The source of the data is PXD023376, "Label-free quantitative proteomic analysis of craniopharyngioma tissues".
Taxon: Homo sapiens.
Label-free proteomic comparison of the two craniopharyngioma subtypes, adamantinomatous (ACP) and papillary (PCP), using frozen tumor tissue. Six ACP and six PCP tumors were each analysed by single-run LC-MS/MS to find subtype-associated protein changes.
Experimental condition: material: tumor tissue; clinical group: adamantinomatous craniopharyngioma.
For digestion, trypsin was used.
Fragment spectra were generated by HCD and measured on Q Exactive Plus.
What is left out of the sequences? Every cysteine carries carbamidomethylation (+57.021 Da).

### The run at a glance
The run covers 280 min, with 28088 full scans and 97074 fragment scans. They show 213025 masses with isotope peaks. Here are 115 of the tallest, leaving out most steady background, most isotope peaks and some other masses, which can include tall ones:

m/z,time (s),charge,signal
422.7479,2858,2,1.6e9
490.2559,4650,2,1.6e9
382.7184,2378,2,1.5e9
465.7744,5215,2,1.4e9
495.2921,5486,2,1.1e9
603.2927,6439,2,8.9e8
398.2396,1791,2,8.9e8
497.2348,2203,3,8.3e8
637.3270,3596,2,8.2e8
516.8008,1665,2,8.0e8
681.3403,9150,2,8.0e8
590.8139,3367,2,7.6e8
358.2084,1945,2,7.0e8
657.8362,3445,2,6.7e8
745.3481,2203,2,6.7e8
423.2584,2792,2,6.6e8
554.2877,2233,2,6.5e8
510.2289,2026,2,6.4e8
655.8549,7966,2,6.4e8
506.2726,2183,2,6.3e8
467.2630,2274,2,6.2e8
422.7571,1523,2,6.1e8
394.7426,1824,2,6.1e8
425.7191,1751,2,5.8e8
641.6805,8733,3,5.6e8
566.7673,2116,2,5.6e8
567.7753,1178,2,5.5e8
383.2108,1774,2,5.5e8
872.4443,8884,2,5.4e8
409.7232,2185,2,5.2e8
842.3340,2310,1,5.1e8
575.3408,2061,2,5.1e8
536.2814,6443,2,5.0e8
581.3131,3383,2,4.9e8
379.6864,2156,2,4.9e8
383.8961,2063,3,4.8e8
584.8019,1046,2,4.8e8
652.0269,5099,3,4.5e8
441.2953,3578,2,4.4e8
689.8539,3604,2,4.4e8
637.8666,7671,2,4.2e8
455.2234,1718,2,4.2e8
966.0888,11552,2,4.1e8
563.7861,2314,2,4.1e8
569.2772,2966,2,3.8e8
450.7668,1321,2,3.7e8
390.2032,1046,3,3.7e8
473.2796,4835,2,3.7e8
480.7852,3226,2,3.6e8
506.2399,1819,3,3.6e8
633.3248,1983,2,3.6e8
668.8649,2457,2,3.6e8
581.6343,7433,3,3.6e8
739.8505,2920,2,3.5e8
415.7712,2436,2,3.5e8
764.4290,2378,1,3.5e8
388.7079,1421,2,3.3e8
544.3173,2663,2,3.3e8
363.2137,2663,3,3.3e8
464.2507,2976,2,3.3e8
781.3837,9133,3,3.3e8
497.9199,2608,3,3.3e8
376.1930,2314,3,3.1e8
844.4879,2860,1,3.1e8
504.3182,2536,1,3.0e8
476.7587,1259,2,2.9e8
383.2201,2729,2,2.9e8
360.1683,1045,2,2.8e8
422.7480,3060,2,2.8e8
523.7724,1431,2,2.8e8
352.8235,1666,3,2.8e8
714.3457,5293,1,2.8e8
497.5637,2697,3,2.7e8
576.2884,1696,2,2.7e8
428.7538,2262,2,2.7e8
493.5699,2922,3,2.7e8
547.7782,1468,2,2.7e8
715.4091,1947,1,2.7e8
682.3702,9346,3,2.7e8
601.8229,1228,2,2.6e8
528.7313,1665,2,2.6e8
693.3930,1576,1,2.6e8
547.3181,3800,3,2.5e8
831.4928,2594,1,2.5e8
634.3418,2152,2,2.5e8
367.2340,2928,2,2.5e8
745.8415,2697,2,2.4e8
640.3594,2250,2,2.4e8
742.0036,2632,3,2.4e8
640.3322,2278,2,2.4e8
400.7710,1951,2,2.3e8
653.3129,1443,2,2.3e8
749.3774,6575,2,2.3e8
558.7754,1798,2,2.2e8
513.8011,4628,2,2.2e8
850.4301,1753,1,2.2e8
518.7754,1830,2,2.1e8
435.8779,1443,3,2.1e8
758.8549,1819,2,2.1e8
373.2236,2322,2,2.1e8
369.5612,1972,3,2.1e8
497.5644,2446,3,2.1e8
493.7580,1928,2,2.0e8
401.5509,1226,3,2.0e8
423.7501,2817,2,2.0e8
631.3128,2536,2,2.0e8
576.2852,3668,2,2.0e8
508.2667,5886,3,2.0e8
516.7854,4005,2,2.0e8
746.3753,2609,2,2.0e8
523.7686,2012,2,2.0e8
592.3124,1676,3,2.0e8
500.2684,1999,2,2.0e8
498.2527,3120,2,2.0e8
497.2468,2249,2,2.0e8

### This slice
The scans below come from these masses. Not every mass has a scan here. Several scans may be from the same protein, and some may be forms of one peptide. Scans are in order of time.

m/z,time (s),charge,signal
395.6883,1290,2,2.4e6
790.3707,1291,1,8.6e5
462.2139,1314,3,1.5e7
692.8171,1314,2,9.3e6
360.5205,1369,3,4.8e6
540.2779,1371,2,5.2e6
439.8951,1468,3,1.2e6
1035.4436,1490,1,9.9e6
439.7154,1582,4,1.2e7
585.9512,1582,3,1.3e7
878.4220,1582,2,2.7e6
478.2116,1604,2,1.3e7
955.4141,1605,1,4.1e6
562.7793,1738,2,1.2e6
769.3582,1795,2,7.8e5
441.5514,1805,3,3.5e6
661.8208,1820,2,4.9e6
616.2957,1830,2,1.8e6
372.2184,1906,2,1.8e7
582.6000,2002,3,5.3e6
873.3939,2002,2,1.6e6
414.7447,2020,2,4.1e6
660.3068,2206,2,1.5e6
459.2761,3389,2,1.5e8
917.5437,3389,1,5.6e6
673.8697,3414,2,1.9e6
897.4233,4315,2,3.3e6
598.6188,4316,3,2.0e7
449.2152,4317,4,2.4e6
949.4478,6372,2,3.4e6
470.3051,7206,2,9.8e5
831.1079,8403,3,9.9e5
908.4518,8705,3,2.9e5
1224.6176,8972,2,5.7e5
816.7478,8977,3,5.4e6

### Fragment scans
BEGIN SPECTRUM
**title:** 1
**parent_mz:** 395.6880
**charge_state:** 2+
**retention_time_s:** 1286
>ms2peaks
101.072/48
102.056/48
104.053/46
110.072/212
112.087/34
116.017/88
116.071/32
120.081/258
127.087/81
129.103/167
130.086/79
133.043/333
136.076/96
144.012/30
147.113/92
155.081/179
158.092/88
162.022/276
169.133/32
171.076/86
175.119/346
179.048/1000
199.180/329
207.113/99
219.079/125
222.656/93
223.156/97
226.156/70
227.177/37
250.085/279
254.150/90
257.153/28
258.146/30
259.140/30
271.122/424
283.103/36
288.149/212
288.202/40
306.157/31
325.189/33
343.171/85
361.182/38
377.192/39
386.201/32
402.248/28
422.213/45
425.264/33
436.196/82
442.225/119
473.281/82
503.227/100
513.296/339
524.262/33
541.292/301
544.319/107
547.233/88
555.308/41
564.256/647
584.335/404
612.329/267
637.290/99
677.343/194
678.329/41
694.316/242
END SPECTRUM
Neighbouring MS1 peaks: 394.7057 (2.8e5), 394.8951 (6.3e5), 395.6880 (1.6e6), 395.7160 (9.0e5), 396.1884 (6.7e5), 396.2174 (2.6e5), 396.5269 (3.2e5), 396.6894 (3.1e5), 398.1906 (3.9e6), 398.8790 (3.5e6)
Peak annotations:
y1 +C: 179.048
y2 +A: 250.085
y5 +PGV: 503.227
b2 +MR: 288.149
b4 +PG: 442.225
b5 +V: 541.292
b6 +A: 612.329
b2-NH3: 271.122
b5-NH3: 524.262
a5: 513.296
a6: 584.335
internal PGV: 254.150
internal PGVA: 325.189
imm M: 104.053
imm R-NH3: 112.087
imm C(cam): 133.043
Likeliest peptide: MRPGVAC (prob. 85%); other (prob. 15%)

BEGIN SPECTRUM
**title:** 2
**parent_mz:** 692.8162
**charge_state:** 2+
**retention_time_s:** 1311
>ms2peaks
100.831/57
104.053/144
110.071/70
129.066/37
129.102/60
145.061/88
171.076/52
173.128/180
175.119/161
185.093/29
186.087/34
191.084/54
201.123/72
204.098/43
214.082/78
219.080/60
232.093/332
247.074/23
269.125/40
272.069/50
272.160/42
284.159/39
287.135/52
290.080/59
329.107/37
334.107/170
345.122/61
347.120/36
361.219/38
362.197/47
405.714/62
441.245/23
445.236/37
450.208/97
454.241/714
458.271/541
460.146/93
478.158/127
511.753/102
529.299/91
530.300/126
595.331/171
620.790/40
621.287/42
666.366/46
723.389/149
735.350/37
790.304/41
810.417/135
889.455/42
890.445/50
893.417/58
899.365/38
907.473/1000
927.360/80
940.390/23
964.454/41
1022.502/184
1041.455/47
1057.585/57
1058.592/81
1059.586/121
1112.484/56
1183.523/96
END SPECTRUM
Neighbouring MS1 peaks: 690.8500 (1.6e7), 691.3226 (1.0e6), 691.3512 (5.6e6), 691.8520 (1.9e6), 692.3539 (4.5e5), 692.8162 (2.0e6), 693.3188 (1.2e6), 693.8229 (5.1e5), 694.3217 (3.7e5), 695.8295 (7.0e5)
Peak annotations:
y1 +R: 175.119
y3 +SV: 361.219
y4 +P: 458.271
y5 +H: 595.331
y6 +A: 666.366
y7 +G: 723.389
y7²⁺: 362.197
y8 +S: 810.417
y8²⁺: 405.714
y9 +P: 907.473
y9²⁺: 454.241
y10 +D: 1022.502
y10²⁺: 511.753
y12²⁺ +SM: 620.790
b2 +SG: 145.061
b3 +S: 232.093
b5 +MD: 478.158
b9: 790.304
b10 +H: 927.360
y4-NH3: 441.245
y9-H2O: 889.455
y9-NH3: 890.445
y9-H2O²⁺: 445.236
b3-H2O: 214.082
b4-H2O: 345.122
b5-H2O: 460.146
a3: 204.098
a10: 899.365
internal GA: 129.066
internal PS: 185.093
internal SM-CO: 191.084
internal SM: 219.080
internal MD: 247.074
internal PSV: 284.159
internal SMD: 334.107
internal PSGAH: 450.208
imm M: 104.053
imm H: 110.071
y12²⁺ M+1: 621.287
Likeliest peptide: SGSMDPSGAHPSVR (prob. 99%)

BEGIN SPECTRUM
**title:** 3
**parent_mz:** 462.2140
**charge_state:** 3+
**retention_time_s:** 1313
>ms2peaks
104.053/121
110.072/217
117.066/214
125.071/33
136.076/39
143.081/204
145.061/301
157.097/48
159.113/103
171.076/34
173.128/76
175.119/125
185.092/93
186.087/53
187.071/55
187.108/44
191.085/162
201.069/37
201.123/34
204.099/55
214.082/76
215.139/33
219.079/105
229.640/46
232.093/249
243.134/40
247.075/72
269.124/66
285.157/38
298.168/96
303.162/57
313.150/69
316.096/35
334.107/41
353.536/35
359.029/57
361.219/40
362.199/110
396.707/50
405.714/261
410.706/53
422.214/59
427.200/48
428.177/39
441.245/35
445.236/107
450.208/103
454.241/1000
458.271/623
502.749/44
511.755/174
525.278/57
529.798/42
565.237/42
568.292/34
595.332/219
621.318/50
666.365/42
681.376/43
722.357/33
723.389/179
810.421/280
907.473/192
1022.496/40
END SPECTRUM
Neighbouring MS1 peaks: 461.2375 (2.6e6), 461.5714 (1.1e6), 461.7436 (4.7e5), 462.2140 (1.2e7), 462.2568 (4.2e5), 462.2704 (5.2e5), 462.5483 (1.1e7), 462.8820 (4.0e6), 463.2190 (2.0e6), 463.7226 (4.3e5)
The same neutral mass as scan 2, in a different charge state and at about the same time. Recurring here: scan 2's y7, y7²⁺, y8, y8²⁺, y9, y9²⁺, y10 and y10²⁺.
Peak annotations:
y1 +R: 175.119
y3 +SV: 361.219
y4 +P: 458.271
y4²⁺: 229.640
y5 +H: 595.332
y5²⁺: 298.168
y6 +A: 666.365
y7 +G: 723.389
y7²⁺: 362.199
y8 +S: 810.421
y8²⁺: 405.714
y9 +P: 907.473
y9²⁺: 454.241
y10 +D: 1022.496
y10²⁺: 511.755
b2 +SG: 145.061
b3 +S: 232.093
y4-NH3: 441.245
y8-H2O²⁺: 396.707
y9-H2O²⁺: 445.236
y10-H2O²⁺: 502.749
b3-H2O: 214.082
a2: 117.066
a3: 204.099
internal PS-CO: 157.097
internal SV-CO: 159.113
internal PS: 185.092
internal SV: 187.108
internal SM-CO: 191.085
internal SM-H2O: 201.069
internal SM: 219.079
internal MD: 247.075
internal PSGA: 313.150
internal SMD-H2O: 316.096
internal SMD: 334.107
internal PSGAH: 450.208
imm M: 104.053
imm H: 110.072
Likeliest peptide: SGSMDPSGAHPSVR (prob. 99%)

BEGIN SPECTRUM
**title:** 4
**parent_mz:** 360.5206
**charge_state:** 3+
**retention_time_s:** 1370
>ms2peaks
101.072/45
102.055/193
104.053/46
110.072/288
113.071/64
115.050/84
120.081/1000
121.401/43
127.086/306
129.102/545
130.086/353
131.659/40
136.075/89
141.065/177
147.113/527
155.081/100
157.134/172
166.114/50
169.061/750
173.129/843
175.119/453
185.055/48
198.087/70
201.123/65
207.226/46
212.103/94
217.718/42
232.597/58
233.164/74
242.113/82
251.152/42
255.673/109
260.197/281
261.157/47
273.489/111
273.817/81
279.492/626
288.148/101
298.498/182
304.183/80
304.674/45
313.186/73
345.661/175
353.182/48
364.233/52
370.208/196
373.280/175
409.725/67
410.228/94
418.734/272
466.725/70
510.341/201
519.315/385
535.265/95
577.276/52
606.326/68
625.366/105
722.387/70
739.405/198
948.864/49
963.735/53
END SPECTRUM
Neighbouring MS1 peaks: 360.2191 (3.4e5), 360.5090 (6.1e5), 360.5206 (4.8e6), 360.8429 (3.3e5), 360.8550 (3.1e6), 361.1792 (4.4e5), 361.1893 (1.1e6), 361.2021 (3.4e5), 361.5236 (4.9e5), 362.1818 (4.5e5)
Peak annotations:
y1 +K: 147.113
y2 +L: 260.197
y3 +L: 373.280
y4 +H: 510.341
y4²⁺: 255.673
y5 +N(deam): 625.366
y5²⁺: 313.186
y6 +N: 739.405
y6²⁺: 370.208
y7²⁺ +P: 418.734
y7³⁺: 279.492
y8³⁺ +G: 298.498
y1-H2O: 129.102
y1-NH3: 130.086
y5-NH3²⁺: 304.674
y6-NH3: 722.387
b2-H2O: 169.061
a1: 102.055
internal GGP: 212.103
internal HLL: 364.233
internal PNN(deam)HL: 577.276
imm H: 110.072
Likeliest peptide: EGGPNN(deam)HLLK (prob. 98%)

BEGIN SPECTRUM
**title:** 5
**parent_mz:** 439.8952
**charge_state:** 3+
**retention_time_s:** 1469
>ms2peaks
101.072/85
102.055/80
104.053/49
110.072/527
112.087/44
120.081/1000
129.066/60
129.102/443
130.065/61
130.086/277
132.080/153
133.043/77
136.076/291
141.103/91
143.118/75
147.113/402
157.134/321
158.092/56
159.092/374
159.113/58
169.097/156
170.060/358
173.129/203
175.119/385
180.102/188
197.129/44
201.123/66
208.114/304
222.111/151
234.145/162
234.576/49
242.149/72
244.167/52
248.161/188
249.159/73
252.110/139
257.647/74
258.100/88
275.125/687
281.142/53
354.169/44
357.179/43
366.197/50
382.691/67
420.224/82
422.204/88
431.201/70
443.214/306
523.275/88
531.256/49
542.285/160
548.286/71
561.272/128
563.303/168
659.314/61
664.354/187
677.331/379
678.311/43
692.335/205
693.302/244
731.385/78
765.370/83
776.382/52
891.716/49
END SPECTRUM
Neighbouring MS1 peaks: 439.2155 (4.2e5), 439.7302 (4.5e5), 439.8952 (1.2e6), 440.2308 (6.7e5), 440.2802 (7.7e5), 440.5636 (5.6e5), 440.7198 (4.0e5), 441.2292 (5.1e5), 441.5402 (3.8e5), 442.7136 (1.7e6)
Peak annotations:
y1 +K: 147.113
y2 +S: 234.145
y3 +W: 420.224
y4 +Q: 548.286
y5 +E: 677.331
y6 +V: 776.382
b2 +HH: 275.125
b4 +PA: 443.214
b4²⁺: 222.111
b5 +V: 542.285
y1-H2O: 129.102
y1-NH3: 130.086
y4-NH3: 531.256
y5-H2O: 659.314
b3-H2O: 354.169
internal VEQ: 357.179
imm Q: 101.072
imm E: 102.055
imm H: 110.072
imm W: 159.092
Likeliest peptide: HHPAVVEQWSK (prob. 99%)

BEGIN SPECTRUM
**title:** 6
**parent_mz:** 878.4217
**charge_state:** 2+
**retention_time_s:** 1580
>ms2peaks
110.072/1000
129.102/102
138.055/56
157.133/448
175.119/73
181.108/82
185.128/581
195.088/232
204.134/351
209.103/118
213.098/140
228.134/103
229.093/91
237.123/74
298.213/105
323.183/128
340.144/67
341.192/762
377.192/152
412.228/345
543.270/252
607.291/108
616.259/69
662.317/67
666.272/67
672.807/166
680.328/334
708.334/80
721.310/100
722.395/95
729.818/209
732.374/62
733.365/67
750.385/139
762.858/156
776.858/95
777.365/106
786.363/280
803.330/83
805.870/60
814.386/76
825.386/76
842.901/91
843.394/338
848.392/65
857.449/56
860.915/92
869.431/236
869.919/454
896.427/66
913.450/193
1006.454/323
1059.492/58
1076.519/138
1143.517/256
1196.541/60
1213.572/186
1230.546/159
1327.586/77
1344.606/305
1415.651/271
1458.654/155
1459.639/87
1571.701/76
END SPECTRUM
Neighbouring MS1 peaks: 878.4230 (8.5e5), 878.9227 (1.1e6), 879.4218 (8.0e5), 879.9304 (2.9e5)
Peak annotations:
y2 +GK: 204.134
y3 +H: 341.192
y4 +A: 412.228
y5 +M: 543.270
y6 +H: 680.328
y7 +Y: 843.394
y8 +Y: 1006.454
y9 +H: 1143.517
y10 +S: 1230.546
y12²⁺ +NN: 729.818
y13 +L: 1571.701
y13²⁺: 786.363
y14²⁺ +L: 842.901
b2 +AL: 185.128
b3 +L: 298.213
b7: 750.385
b8 +Y: 913.450
b9 +Y: 1076.519
b10 +H: 1213.572
b10²⁺: 607.291
b11 +M: 1344.606
b11²⁺: 672.807
b12 +A: 1415.651
b12²⁺: 708.334
b13²⁺ +H: 776.858
y1-H2O: 129.102
y3-H2O: 323.183
y12-NH3²⁺: 721.310
y13-H2O²⁺: 777.365
b7-H2O: 732.374
b7-NH3: 733.365
b8-NH3: 896.427
b9-NH3: 1059.492
b10-NH3: 1196.541
b11-NH3: 1327.586
a2: 157.133
a7: 722.395
parent-NH3²⁺: 869.919
internal AH-CO: 181.108
internal HG: 195.088
internal AH: 209.103
internal LN: 228.134
internal NN: 229.093
internal HMA: 340.144
imm H: 110.072
Likeliest peptide: ALLNNSHYYHMAHGK (prob. 99%)

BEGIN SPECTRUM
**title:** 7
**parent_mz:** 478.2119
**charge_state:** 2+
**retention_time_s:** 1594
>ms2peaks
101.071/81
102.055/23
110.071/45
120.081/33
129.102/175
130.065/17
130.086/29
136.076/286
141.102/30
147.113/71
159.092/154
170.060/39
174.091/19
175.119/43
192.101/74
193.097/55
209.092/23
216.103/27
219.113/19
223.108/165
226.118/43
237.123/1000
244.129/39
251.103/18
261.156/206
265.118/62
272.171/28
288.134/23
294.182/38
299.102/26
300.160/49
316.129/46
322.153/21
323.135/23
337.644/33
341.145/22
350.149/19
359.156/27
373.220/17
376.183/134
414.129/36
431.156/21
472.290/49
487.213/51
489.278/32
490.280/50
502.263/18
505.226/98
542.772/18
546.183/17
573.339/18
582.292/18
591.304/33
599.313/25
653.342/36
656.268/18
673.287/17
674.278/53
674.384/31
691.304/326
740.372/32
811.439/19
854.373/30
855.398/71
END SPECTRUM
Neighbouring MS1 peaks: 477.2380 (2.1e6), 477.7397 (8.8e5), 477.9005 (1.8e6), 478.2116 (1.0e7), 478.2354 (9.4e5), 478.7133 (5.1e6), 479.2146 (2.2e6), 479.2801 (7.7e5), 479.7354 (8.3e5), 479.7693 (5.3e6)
Peak annotations:
y1 +K: 147.113
y2 +N: 261.156
y3 +D: 376.183
y4 +E: 505.226
y5 +W: 691.304
y6 +Y: 854.373
b2 +TY: 265.118
y1-H2O: 129.102
y1-NH3: 130.086
y2-NH3: 244.129
y3-NH3: 359.156
y4-H2O: 487.213
y5-NH3: 674.278
y5-NH3²⁺: 337.644
a2: 237.123
internal WE-CO: 288.134
internal WE: 316.129
internal YW-CO: 322.153
internal YW: 350.149
internal WED: 431.156
imm E: 102.055
imm Y: 136.076
imm W: 159.092
Likeliest peptide: TYWEDNK (prob. 99%)

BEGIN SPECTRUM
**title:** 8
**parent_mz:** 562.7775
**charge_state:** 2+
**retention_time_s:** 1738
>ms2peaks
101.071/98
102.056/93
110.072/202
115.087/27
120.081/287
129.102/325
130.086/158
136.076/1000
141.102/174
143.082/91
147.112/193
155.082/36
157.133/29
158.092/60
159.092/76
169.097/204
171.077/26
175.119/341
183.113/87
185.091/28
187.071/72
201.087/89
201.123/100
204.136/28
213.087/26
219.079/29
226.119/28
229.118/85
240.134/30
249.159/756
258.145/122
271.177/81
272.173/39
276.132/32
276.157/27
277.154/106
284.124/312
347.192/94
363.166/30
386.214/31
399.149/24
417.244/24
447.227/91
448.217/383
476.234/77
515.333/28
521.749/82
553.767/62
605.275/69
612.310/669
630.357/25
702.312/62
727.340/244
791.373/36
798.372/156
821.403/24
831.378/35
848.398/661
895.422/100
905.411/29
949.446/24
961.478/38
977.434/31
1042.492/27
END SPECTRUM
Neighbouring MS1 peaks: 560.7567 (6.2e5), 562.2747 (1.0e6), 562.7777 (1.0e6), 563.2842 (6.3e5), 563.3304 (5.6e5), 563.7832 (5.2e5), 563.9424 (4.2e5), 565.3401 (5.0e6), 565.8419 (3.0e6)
Peak annotations:
y1 +K: 147.112
y2 +E: 276.157
y3 +A: 347.192
y4 +E: 476.234
y5 +E: 605.275
y7 +SV: 791.373
y8 +G: 848.398
y9 +I: 961.478
b2 +YI: 277.154
y1-H2O: 129.102
y1-NH3: 130.086
y2-H2O: 258.145
a2: 249.159
parent-H2O²⁺: 553.767
imm E: 102.056
imm Y: 136.076
Likeliest peptide: YIGSVEEAEK (prob. 99%)

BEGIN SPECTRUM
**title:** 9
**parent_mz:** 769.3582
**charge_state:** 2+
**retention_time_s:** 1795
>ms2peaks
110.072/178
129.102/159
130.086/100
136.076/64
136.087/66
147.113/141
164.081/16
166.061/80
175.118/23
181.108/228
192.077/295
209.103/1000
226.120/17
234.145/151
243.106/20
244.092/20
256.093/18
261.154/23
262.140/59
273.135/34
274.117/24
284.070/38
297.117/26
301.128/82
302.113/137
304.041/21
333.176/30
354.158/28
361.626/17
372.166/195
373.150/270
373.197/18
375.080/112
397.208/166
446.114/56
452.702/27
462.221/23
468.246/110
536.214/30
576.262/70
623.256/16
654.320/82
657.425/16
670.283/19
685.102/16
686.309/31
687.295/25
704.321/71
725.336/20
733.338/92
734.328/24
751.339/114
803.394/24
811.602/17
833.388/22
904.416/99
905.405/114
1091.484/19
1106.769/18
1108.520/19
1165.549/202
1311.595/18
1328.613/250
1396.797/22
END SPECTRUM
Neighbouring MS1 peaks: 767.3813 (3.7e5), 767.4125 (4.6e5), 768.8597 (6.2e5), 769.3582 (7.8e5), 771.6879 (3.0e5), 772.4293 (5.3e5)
Peak annotations:
y1 +K: 147.113
y2 +D: 262.140
b3 +WEG: 373.150
b4 +Y: 536.214
b6 +SK: 751.339
y1-H2O: 129.102
y1-NH3: 130.086
b11-H2O²⁺: 687.295
imm H: 110.072
imm Y: 136.076
Likeliest peptide: WEGYSKMKHEDK (prob. 98%)

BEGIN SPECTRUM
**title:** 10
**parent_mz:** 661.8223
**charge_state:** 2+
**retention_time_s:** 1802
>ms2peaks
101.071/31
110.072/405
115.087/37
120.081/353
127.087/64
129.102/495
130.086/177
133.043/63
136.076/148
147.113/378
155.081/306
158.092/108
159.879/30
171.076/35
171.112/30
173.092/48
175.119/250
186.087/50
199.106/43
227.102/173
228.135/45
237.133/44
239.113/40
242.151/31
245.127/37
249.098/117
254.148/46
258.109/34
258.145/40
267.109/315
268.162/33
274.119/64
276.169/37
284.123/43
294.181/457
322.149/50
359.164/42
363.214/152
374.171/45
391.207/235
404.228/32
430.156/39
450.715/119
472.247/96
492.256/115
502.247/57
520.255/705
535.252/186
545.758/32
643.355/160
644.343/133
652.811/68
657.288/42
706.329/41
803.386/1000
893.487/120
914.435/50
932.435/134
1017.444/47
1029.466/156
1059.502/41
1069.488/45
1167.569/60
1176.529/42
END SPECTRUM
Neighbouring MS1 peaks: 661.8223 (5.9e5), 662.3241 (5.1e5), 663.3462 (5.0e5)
Peak annotations:
y1 +K: 147.113
y2 +F: 294.181
y6: 706.329
y7 +P: 803.386
y8 +E: 932.435
y9 +H: 1069.488
y9²⁺: 535.252
b2 +PG: 155.081
b3 +V: 254.148
b4 +H: 391.207
b5 +E: 520.255
b9²⁺: 450.715
b10 +E: 1029.466
b11 +F: 1176.529
y1-H2O: 129.102
y1-NH3: 130.086
y2-H2O: 276.169
y8-H2O: 914.435
b5-H2O: 502.247
a2: 127.087
a4: 363.214
a5: 492.256
parent-H2O²⁺: 652.811
internal EP-CO: 199.106
internal EP: 227.102
internal VH: 237.133
internal HE-CO: 239.113
internal HE-H2O: 249.098
internal HE: 267.109
internal EPG: 284.123
internal PEF: 374.171
internal PGEPEF: 657.288
imm H: 110.072
imm F: 120.081
Likeliest peptide: PGVHEPGEPEFK (prob. 99%)

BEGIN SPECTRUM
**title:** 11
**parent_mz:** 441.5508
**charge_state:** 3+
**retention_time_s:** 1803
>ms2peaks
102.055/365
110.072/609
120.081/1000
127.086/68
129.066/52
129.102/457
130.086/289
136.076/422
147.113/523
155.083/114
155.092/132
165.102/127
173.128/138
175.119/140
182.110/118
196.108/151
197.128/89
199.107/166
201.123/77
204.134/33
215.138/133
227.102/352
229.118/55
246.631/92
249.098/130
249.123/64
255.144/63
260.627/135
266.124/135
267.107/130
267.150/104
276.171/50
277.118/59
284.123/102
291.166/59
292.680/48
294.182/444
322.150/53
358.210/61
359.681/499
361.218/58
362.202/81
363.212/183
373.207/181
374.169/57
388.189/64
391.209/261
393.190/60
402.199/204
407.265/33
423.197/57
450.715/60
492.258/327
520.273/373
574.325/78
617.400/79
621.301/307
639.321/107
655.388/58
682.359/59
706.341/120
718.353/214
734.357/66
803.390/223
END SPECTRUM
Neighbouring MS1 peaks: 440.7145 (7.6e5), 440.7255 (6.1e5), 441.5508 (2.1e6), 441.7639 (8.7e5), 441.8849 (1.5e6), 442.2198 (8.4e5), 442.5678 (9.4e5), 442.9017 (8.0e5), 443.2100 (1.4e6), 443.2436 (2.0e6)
Same neutral mass as scan 10, in a different charge state and at about the same time. The peaks in common include that scan's b2, b4, b9²⁺, y1, y2, y6 and y7.
Peak annotations:
y1 +K: 147.113
y2 +F: 294.182
y4 +PE: 520.273
y6 +GE: 706.341
y7 +P: 803.390
y7²⁺: 402.199
b2 +PG: 155.083
b4 +VH: 391.209
b4²⁺: 196.108
b5²⁺ +E: 260.627
b9²⁺: 450.715
y1-H2O: 129.102
y1-NH3: 130.086
y2-H2O: 276.171
a2: 127.086
a4: 363.212
internal EP-CO: 199.107
internal EP: 227.102
internal HE-H2O: 249.098
internal EF-CO: 249.123
internal HE: 267.107
internal EF: 277.118
internal EPG: 284.123
internal PEF: 374.169
internal GVHE: 423.197
imm E: 102.055
imm H: 110.072
imm F: 120.081
Likeliest peptide: PGVHEPGEPEFK (prob. 99%)

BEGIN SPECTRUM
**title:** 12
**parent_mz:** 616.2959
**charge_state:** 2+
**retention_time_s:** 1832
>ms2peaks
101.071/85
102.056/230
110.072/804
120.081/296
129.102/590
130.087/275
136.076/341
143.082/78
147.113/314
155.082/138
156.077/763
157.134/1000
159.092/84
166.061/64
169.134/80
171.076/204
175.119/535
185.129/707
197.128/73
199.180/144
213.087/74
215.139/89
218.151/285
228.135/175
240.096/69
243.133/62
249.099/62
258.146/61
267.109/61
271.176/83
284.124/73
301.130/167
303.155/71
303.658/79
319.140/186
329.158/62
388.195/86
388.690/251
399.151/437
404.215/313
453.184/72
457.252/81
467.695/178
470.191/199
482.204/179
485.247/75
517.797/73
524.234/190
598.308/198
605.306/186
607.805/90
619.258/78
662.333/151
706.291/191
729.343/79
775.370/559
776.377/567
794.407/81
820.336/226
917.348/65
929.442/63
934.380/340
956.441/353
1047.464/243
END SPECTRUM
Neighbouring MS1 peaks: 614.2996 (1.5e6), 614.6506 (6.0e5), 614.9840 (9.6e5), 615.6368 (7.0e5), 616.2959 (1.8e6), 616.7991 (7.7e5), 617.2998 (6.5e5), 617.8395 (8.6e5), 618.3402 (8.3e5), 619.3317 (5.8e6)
Relative to scan 6, this peptide measures about 524.25 Da lighter. The peaks in common include that scan's b2. Shifted by that mass: scan 6's y6 to 156.077 (y1 here), y7 to 319.140 (y2 here), y8 to 482.204 (y3 here), y9 to 619.258 (y4 here), y10 to 706.291 (y5 here).
Peak annotations:
y1 +H: 156.077
y2 +Y: 319.140
y3 +Y: 482.204
y4 +H: 619.258
y5 +S: 706.291
y6 +N: 820.336
y7 +N: 934.380
y7²⁺: 467.695
y8 +L: 1047.464
y8²⁺: 524.234
b2 +AL: 185.129
y2-H2O: 301.130
y7-NH3: 917.348
a2: 157.134
internal NNSH: 453.184
imm H: 110.072
imm Y: 136.076
Likeliest peptide: ALLNNSHYYH (prob. 99%)

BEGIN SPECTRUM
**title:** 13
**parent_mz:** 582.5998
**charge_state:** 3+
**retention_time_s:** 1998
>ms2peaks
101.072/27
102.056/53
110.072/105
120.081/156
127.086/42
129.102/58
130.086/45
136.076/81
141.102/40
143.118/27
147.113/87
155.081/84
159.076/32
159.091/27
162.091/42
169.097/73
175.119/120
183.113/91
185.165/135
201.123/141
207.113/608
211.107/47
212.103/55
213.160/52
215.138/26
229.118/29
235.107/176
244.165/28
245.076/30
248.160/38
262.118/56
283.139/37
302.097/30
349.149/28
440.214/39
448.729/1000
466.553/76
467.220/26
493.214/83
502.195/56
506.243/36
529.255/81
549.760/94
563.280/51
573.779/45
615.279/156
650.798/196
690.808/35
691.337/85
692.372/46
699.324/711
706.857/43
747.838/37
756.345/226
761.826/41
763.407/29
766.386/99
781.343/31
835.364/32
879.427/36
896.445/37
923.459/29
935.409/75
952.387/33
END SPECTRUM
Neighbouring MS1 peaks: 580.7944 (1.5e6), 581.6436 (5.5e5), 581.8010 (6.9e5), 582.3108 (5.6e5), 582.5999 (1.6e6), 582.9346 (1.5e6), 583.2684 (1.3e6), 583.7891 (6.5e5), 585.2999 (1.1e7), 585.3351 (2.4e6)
Peak annotations:
y1 +R: 175.119
y4 +PPC: 529.255
y7 +PNR: 896.445
y7²⁺: 448.729
y8²⁺ +D: 506.243
y9²⁺ +S: 549.760
y10²⁺ +M: 615.279
y11²⁺ +A: 650.798
y12²⁺ +P: 699.324
y12³⁺: 466.553
y13²⁺ +N: 756.345
b2 +SF: 235.107
b3 +N: 349.149
y7-NH3: 879.427
y7-NH3²⁺: 440.214
y12-NH3²⁺: 690.808
y13-NH3²⁺: 747.838
a2: 207.113
internal PA-CO: 141.102
internal PA: 169.097
internal NP: 212.103
internal FN: 262.118
internal NPA: 283.139
internal PAMSD: 502.195
imm F: 120.081
Likeliest peptide: SFNPAMSDPNRPPCR (prob. 99%)

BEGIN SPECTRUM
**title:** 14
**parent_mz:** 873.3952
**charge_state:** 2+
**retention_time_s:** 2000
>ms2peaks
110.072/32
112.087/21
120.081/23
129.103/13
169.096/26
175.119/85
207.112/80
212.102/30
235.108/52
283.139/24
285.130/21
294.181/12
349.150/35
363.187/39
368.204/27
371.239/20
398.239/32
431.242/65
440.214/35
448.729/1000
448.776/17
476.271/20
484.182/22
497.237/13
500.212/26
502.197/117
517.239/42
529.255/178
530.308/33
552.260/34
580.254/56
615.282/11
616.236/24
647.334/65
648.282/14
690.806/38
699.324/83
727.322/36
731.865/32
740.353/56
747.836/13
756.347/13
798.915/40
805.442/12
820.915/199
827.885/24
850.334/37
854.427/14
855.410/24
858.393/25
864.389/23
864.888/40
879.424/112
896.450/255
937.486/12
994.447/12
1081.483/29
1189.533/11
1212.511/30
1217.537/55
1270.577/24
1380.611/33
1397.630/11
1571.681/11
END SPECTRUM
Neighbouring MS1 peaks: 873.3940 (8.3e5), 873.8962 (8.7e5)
Same neutral mass as scan 13, in a different charge state and at about the same time. The peaks in common include that scan's b3, y1, y4, y7, y7²⁺, y10²⁺, y12²⁺ and y13²⁺.
Peak annotations:
y1 +R: 175.119
y4 +PPC: 529.255
y7 +PNR: 896.450
y7²⁺: 448.729
y10²⁺ +MSD: 615.282
y12 +PA: 1397.630
y12²⁺: 699.324
y13²⁺ +N: 756.347
b2 +SF: 235.108
b3 +N: 349.150
b5 +PA: 517.239
b6 +M: 648.282
b8 +SD: 850.334
b11 +PNR: 1217.537
b14 +PPC: 1571.681
y7-NH3: 879.424
y7-NH3²⁺: 440.214
y8-NH3: 994.447
y8-H2O²⁺: 497.237
y9-NH3: 1081.483
y10-NH3: 1212.511
y12-NH3: 1380.611
y12-NH3²⁺: 690.806
y13-NH3²⁺: 747.836
b5-NH3: 500.212
a2: 207.112
a11: 1189.533
parent-H2O²⁺: 864.389
parent-NH3²⁺: 864.888
internal PA: 169.096
internal NP: 212.102
internal NPA: 283.139
internal PNR: 368.204
internal PAMSD: 502.197
imm R-NH3: 112.087
imm F: 120.081
Likeliest peptide: SFNPAMSDPNRPPCR (prob. 99%)

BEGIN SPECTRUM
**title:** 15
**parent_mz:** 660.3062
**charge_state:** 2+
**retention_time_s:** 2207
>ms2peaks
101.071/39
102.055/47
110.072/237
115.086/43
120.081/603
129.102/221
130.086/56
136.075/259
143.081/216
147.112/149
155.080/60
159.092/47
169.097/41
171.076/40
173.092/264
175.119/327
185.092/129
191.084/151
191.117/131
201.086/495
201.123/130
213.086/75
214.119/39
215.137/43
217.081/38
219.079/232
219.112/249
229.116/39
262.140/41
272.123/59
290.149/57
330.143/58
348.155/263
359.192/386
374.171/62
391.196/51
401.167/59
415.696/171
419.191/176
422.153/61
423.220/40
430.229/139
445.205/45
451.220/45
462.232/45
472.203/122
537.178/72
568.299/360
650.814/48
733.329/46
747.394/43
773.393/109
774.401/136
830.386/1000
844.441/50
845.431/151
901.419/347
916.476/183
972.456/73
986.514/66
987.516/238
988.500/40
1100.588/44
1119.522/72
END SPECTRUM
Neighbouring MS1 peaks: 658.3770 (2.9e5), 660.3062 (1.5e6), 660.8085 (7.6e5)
Peak annotations:
y1 +K: 147.112
y2 +D: 262.140
y3 +P: 359.192
y4 +A: 430.229
y7 +STD: 733.329
y8 +P: 830.386
y8²⁺: 415.696
y9 +A: 901.419
y9²⁺: 451.220
y10 +A: 972.456
y11 +F: 1119.522
b2 +AE: 201.086
b3 +F: 348.155
b4 +A: 419.191
y1-H2O: 129.102
y1-NH3: 130.086
b3-H2O: 330.143
a2: 173.092
a4: 391.196
internal AA-CO: 115.086
internal AA: 143.081
internal AP: 169.097
internal PS: 185.092
internal FA-CO: 191.117
internal PD: 213.086
internal TD: 217.081
internal FA: 219.112
internal FAA: 290.149
internal PSTD: 401.167
internal PSTDA: 472.203
imm E: 102.055
imm F: 120.081
Likeliest peptide: AEFAAPSTDAPDK (prob. 99%)

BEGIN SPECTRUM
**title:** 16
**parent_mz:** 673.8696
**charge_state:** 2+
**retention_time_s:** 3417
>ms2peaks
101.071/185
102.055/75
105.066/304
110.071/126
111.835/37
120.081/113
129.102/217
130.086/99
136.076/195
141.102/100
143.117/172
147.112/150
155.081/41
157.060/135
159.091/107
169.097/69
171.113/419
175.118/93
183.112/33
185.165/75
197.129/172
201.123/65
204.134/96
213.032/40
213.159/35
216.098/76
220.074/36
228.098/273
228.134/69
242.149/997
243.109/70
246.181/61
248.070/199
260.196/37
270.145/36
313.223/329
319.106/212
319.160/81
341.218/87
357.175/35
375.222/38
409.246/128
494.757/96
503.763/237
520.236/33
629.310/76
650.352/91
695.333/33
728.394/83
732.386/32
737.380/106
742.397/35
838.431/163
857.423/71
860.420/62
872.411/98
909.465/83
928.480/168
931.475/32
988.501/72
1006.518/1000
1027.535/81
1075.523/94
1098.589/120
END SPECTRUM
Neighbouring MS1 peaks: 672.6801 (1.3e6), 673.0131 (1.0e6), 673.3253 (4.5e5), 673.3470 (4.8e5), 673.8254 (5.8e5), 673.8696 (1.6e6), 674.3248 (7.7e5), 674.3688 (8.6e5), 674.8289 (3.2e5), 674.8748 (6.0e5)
Peak annotations:
y1 +K: 147.112
y6: 650.352
y7 +S: 737.380
y8 +T: 838.431
y9 +A: 909.465
y10 +P: 1006.518
y10²⁺: 503.763
b2 +LG: 171.113
b3 +A: 242.149
b4 +V: 341.218
y1-H2O: 129.102
y1-NH3: 130.086
y10-H2O: 988.501
y10-H2O²⁺: 494.757
a2: 143.117
a4: 313.223
internal PA-CO: 141.102
internal GP: 155.081
internal PA: 169.097
internal VP: 197.129
internal GAV: 228.134
internal PAT: 270.145
internal PATS: 357.175
imm F: 120.081
Likeliest peptide: LGAVPATSGPTTFK (prob. 99%)

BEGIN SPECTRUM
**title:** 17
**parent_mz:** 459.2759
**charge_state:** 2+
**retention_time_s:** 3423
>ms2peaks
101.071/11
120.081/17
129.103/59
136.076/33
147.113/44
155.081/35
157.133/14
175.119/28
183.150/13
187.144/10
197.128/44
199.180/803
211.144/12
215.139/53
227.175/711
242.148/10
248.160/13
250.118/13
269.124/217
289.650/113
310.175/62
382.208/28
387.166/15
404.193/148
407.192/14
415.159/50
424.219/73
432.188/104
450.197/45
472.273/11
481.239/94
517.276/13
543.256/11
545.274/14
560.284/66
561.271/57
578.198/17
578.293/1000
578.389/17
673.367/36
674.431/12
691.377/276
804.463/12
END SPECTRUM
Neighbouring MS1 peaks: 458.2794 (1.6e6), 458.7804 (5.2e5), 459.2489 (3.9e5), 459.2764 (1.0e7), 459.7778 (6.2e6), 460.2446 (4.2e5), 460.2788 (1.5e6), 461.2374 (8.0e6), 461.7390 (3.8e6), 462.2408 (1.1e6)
Peak annotations:
y1 +K: 147.113
y2 +Y: 310.175
y3 +N: 424.219
y4 +G: 481.239
y5 +P: 578.293
y5²⁺: 289.650
y6 +I: 691.377
y7 +L: 804.463
b2 +LL: 227.175
y1-H2O: 129.103
y3-NH3: 407.192
y5-NH3: 561.271
a2: 199.180
internal PG: 155.081
internal IP-CO: 183.150
internal IP: 211.144
internal PGN: 269.124
internal IPGN: 382.208
internal PGNY: 432.188
imm Y: 136.076
Likeliest peptide: LLIPGNYK (prob. 99%)

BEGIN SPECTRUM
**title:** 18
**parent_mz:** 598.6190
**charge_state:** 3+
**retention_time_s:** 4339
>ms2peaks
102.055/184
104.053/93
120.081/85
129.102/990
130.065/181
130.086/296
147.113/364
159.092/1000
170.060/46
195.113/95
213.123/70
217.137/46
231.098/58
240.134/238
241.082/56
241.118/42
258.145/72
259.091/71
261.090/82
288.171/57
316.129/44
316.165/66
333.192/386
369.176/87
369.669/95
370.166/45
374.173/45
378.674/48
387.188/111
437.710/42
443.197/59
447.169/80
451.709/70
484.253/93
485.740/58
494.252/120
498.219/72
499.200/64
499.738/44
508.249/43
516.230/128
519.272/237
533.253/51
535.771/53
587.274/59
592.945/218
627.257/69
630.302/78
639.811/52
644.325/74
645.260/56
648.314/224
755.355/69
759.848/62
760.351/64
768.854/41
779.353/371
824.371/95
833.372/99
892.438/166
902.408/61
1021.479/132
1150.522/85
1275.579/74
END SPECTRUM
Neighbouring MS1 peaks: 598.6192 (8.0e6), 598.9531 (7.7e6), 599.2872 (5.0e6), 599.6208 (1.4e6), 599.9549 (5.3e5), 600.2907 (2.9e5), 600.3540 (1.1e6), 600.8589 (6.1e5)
Peak annotations:
y1 +K: 147.113
y2 +W: 333.192
y3 +W: 519.272
y4 +E: 648.314
y5 +M: 779.353
y6 +L: 892.438
y7 +E: 1021.479
y8 +E: 1150.522
y9²⁺ +K: 639.811
y11²⁺ +EE: 768.854
y12²⁺ +E: 833.372
b2 +KE: 258.145
b3 +E: 387.188
b4 +E: 516.230
b5 +K: 644.325
b7 +EE: 902.408
b7²⁺: 451.709
b8²⁺ +L: 508.249
b10 +ME: 1275.579
b12²⁺ +WW: 824.371
y1-H2O: 129.102
y1-NH3: 130.086
y2-NH3: 316.165
y4-H2O: 630.302
y11-H2O²⁺: 759.848
b2-H2O: 240.134
b2-NH3: 241.118
b3-H2O: 369.176
b4-H2O: 498.219
b4-NH3: 499.200
b6-H2O: 755.355
b6-NH3²⁺: 378.674
b7-NH3²⁺: 443.197
b8-NH3²⁺: 499.738
parent-NH3³⁺: 592.945
internal EE-CO: 231.098
internal EE-H2O: 241.082
internal EE: 259.091
internal ME: 261.090
internal EW: 316.129
internal ELM: 374.173
internal MEW: 447.169
imm E: 102.055
imm M: 104.053
imm W: 159.092
y11-H2O²⁺ M+1: 760.351
Likeliest peptide: KEEEKEELMEWWK (prob. 99%)

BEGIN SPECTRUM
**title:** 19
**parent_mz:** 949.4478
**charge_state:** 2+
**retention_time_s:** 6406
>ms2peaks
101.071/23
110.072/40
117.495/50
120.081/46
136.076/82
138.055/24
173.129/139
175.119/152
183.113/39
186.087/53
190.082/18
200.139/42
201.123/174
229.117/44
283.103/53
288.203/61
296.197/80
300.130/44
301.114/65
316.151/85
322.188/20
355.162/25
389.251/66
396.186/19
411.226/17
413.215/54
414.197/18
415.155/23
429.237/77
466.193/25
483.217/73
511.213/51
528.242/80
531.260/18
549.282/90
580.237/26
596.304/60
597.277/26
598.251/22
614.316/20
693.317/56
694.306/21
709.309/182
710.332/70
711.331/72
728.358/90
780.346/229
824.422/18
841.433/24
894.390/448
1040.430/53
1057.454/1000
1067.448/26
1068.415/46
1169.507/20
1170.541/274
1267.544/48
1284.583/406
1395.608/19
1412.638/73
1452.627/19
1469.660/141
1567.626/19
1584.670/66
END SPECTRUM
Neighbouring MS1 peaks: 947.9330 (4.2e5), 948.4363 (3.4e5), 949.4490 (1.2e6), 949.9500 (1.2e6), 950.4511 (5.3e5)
Peak annotations:
y1 +R: 175.119
y2 +L: 288.203
y3 +T: 389.251
y4 +C: 549.282
y5 +C: 709.309
y6 +A: 780.346
y7 +N: 894.390
y8 +Y: 1057.454
y9 +I: 1170.541
y10 +N: 1284.583
y11 +Q: 1412.638
y12 +G: 1469.660
y13 +D: 1584.670
b2 +LS: 201.123
b4 +LD: 429.237
b6 +GQ: 614.316
b7 +N: 728.358
b8 +I: 841.433
y8-NH3: 1040.430
y10-NH3: 1267.544
y11-NH3: 1395.608
y12-NH3: 1452.627
b2-H2O: 183.113
b3-H2O: 296.197
b4-H2O: 411.226
b6-H2O: 596.304
b7-NH3: 711.331
b8-NH3: 824.422
a2: 173.129
internal GQ: 186.087
internal LD: 229.117
internal GQN: 300.130
internal DGQ: 301.114
internal SLD: 316.151
internal GQNI: 413.215
internal LDGQ: 414.197
internal DGQN: 415.155
imm Q: 101.071
imm Y: 136.076
Likeliest peptide: LSLDGQNIYNACCTLR (prob. 99%)

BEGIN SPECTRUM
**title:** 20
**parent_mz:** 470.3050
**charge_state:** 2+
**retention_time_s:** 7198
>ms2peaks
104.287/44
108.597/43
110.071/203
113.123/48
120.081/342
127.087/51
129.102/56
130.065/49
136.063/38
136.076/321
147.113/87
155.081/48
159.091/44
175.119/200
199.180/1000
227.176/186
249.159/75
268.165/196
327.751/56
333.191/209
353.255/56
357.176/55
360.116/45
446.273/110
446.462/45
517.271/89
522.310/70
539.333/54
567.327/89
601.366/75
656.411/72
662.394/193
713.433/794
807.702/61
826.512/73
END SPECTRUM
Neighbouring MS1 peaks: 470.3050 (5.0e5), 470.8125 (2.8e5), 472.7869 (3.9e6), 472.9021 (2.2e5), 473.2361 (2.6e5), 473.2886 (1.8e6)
Peak annotations:
y1 +K: 147.113
y2 +W: 333.191
y3 +L: 446.273
y5 +PI: 656.411
y6 +G: 713.433
y7 +I: 826.512
b2 +LI: 227.176
y1-H2O: 129.102
a2: 199.180
internal GP-CO: 127.087
internal GP: 155.081
internal IGP: 268.165
imm W: 159.091
Likeliest peptide: LIGPILWK (prob. 99%)

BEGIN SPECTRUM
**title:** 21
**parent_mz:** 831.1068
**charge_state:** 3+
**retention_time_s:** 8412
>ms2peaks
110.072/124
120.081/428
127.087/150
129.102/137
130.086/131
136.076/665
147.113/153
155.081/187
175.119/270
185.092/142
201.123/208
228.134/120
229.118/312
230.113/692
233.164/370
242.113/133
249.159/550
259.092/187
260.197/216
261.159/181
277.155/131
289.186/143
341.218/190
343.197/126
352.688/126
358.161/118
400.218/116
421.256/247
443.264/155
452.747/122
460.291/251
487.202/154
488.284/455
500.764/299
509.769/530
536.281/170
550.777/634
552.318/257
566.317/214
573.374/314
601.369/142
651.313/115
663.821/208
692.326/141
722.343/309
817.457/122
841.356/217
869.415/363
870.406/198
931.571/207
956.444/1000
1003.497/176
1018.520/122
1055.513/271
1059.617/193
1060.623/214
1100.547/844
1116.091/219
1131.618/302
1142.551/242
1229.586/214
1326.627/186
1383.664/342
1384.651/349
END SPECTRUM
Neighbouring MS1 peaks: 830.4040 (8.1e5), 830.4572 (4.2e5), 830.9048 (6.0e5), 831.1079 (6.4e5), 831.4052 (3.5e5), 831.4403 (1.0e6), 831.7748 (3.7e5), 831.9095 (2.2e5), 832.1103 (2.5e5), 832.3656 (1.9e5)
Peak annotations:
y1 +K: 147.113
y2 +L: 260.197
y9: 1003.497
y10 +P: 1100.547
y10²⁺: 550.777
y21²⁺: 1116.091
b2 +IF: 261.159
y1-H2O: 129.102
y1-NH3: 130.086
a2: 233.164
internal EDL: 358.161
internal EEDL: 487.202
imm H: 110.072
imm F: 120.081
Likeliest peptide: IFPPSATLHLSNIPPSVSEEDLK (prob. 60%); other (prob. 40%)

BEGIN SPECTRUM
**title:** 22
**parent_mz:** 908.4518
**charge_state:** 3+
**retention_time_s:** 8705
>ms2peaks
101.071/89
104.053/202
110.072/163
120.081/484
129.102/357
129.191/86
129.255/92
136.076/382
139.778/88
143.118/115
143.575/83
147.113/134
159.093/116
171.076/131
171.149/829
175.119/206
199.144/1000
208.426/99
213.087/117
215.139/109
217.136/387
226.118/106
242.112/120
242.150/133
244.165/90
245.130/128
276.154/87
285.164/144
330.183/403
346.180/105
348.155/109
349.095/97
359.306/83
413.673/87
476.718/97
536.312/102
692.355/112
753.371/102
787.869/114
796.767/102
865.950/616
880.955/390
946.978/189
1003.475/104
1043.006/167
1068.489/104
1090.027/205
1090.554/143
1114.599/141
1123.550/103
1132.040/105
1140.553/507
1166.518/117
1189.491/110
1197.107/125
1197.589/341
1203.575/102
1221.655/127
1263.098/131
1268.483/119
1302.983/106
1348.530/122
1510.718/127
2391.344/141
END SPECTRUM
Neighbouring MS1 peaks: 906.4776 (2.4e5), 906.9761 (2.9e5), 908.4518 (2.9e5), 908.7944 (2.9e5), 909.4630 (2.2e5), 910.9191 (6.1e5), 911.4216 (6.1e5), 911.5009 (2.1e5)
Peak annotations: no ion series assigned
Likeliest peptide: none found

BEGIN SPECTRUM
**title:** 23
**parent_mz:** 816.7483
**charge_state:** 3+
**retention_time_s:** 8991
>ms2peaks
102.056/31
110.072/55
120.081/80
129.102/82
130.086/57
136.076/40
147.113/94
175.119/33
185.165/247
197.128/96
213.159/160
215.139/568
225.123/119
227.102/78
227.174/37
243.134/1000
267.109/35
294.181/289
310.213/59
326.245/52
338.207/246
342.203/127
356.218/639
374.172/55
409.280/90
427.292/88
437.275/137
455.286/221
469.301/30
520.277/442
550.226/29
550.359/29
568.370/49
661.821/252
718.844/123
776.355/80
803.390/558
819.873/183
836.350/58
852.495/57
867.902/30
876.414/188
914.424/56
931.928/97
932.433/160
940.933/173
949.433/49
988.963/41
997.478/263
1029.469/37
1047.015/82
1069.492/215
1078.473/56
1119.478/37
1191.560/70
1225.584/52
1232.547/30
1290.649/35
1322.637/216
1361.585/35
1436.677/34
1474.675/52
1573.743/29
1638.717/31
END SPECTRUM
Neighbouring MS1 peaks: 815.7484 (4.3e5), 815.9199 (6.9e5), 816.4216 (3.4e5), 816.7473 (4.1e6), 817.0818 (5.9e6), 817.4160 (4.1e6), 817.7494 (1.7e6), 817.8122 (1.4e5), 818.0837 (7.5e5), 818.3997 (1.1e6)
Against scan 11, the neutral mass is about 1125.59 Da heavier. The peaks in common include scan 11's y1, y2, y4 and y7.
Peak annotations:
y1 +K: 147.113
y2 +F: 294.181
y4 +PE: 520.277
y7 +PGE: 803.390
y8 +E: 932.433
y9 +H: 1069.492
y11 +GV: 1225.584
y12 +P: 1322.637
y12²⁺: 661.821
y13 +N: 1436.677
y13²⁺: 718.844
y14²⁺ +D: 776.355
y15²⁺ +S: 819.873
y16²⁺ +L: 876.414
y17²⁺ +E: 940.933
y18²⁺ +I: 997.478
y19²⁺ +V: 1047.015
b2 +EL: 243.134
b3 +L: 356.218
b4 +V: 455.286
b5 +I: 568.370
y1-H2O: 129.102
y1-NH3: 130.086
y8-H2O: 914.424
y16-NH3²⁺: 867.902
y17-H2O²⁺: 931.928
y18-NH3²⁺: 988.963
b2-H2O: 225.123
b3-H2O: 338.207
b4-H2O: 437.275
b5-H2O: 550.359
a1: 102.056
a2: 215.139
a4: 427.292
internal LV-CO: 185.165
internal LV: 213.159
internal EP: 227.102
internal LL: 227.174
internal HE: 267.109
internal LLV: 326.245
internal VIE: 342.203
internal PEF: 374.172
imm H: 110.072
imm F: 120.081
Likeliest peptide: ELLVIELSDNPGVHEPGEPEFK (prob. 99%)

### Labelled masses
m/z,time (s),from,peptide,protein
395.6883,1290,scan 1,MRPGVAC,RPL9
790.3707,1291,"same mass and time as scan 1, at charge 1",MRPGVAC,RPL9
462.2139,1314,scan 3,SGSMDPSGAHPSVR,KHDRBS1
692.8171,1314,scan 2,SGSMDPSGAHPSVR,KHDRBS1
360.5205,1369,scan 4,EGGPNN(deam)HLLK,CPE
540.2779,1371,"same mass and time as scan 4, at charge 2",EGGPNN(deam)HLLK,CPE
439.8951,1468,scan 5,HHPAVVEQWSK,RALGAPB
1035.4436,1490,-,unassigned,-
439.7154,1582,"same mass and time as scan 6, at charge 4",ALLNNSHYYHMAHGK,DLD
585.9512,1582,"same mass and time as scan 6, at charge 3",ALLNNSHYYHMAHGK,DLD
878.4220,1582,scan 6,ALLNNSHYYHMAHGK,DLD
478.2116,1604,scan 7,TYWEDNK,CPE
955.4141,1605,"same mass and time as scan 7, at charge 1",TYWEDNK,CPE
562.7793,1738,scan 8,YIGSVEEAEK,CDC40
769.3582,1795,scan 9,WEGYSKMKHEDK,DNAH6
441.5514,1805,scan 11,PGVHEPGEPEFK,CPE (or a close relative)
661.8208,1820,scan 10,PGVHEPGEPEFK,CPE (or a close relative)
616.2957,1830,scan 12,ALLNNSHYYH,DLD
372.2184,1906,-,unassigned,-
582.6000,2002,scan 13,SFNPAMSDPNRPPCR,CPE
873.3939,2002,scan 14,SFNPAMSDPNRPPCR,CPE
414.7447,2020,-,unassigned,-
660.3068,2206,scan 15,AEFAAPSTDAPDK,EXOSC8
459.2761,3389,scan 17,LLIPGNYK,CPE
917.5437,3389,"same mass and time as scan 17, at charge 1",LLIPGNYK,CPE
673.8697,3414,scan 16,LGAVPATSGPTTFK,ZNF512
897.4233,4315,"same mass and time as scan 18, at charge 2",KEEEKEELMEWWK,CPE
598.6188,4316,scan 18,KEEEKEELMEWWK,CPE
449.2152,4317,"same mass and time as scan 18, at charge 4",KEEEKEELMEWWK,CPE
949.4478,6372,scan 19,LSLDGQNIYNACCTLR,PTBP1
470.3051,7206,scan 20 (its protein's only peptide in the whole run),LIGPILWK,H2BC18 (rests on one peptide)
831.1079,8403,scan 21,IFPPSATLHLSNIPPSVSEEDLK (uncertain),"PTBP1, if the peptide is right"
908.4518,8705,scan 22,unassigned,-
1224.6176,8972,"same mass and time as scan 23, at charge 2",ELLVIELSDNPGVHEPGEPEFK,CPE
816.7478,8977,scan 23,ELLVIELSDNPGVHEPGEPEFK,CPE

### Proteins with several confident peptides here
- Scans 4, 7, 10, 11, 13, 14, 17, 18 and 23: 7 peptides of Carboxypeptidase E (CPE, P16870). These scans cover residues 87-108, 204-213, 287-301, 356-362, 413-420 and 456-468 of its 476 residues. 1 of the peptides could also come from a close relative.
- Scans 6 and 12: 2 peptides of Dihydrolipoyl dehydrogenase, mitochondrial (DLD, P09622). These scans cover residues 90-104 of its 509 residues.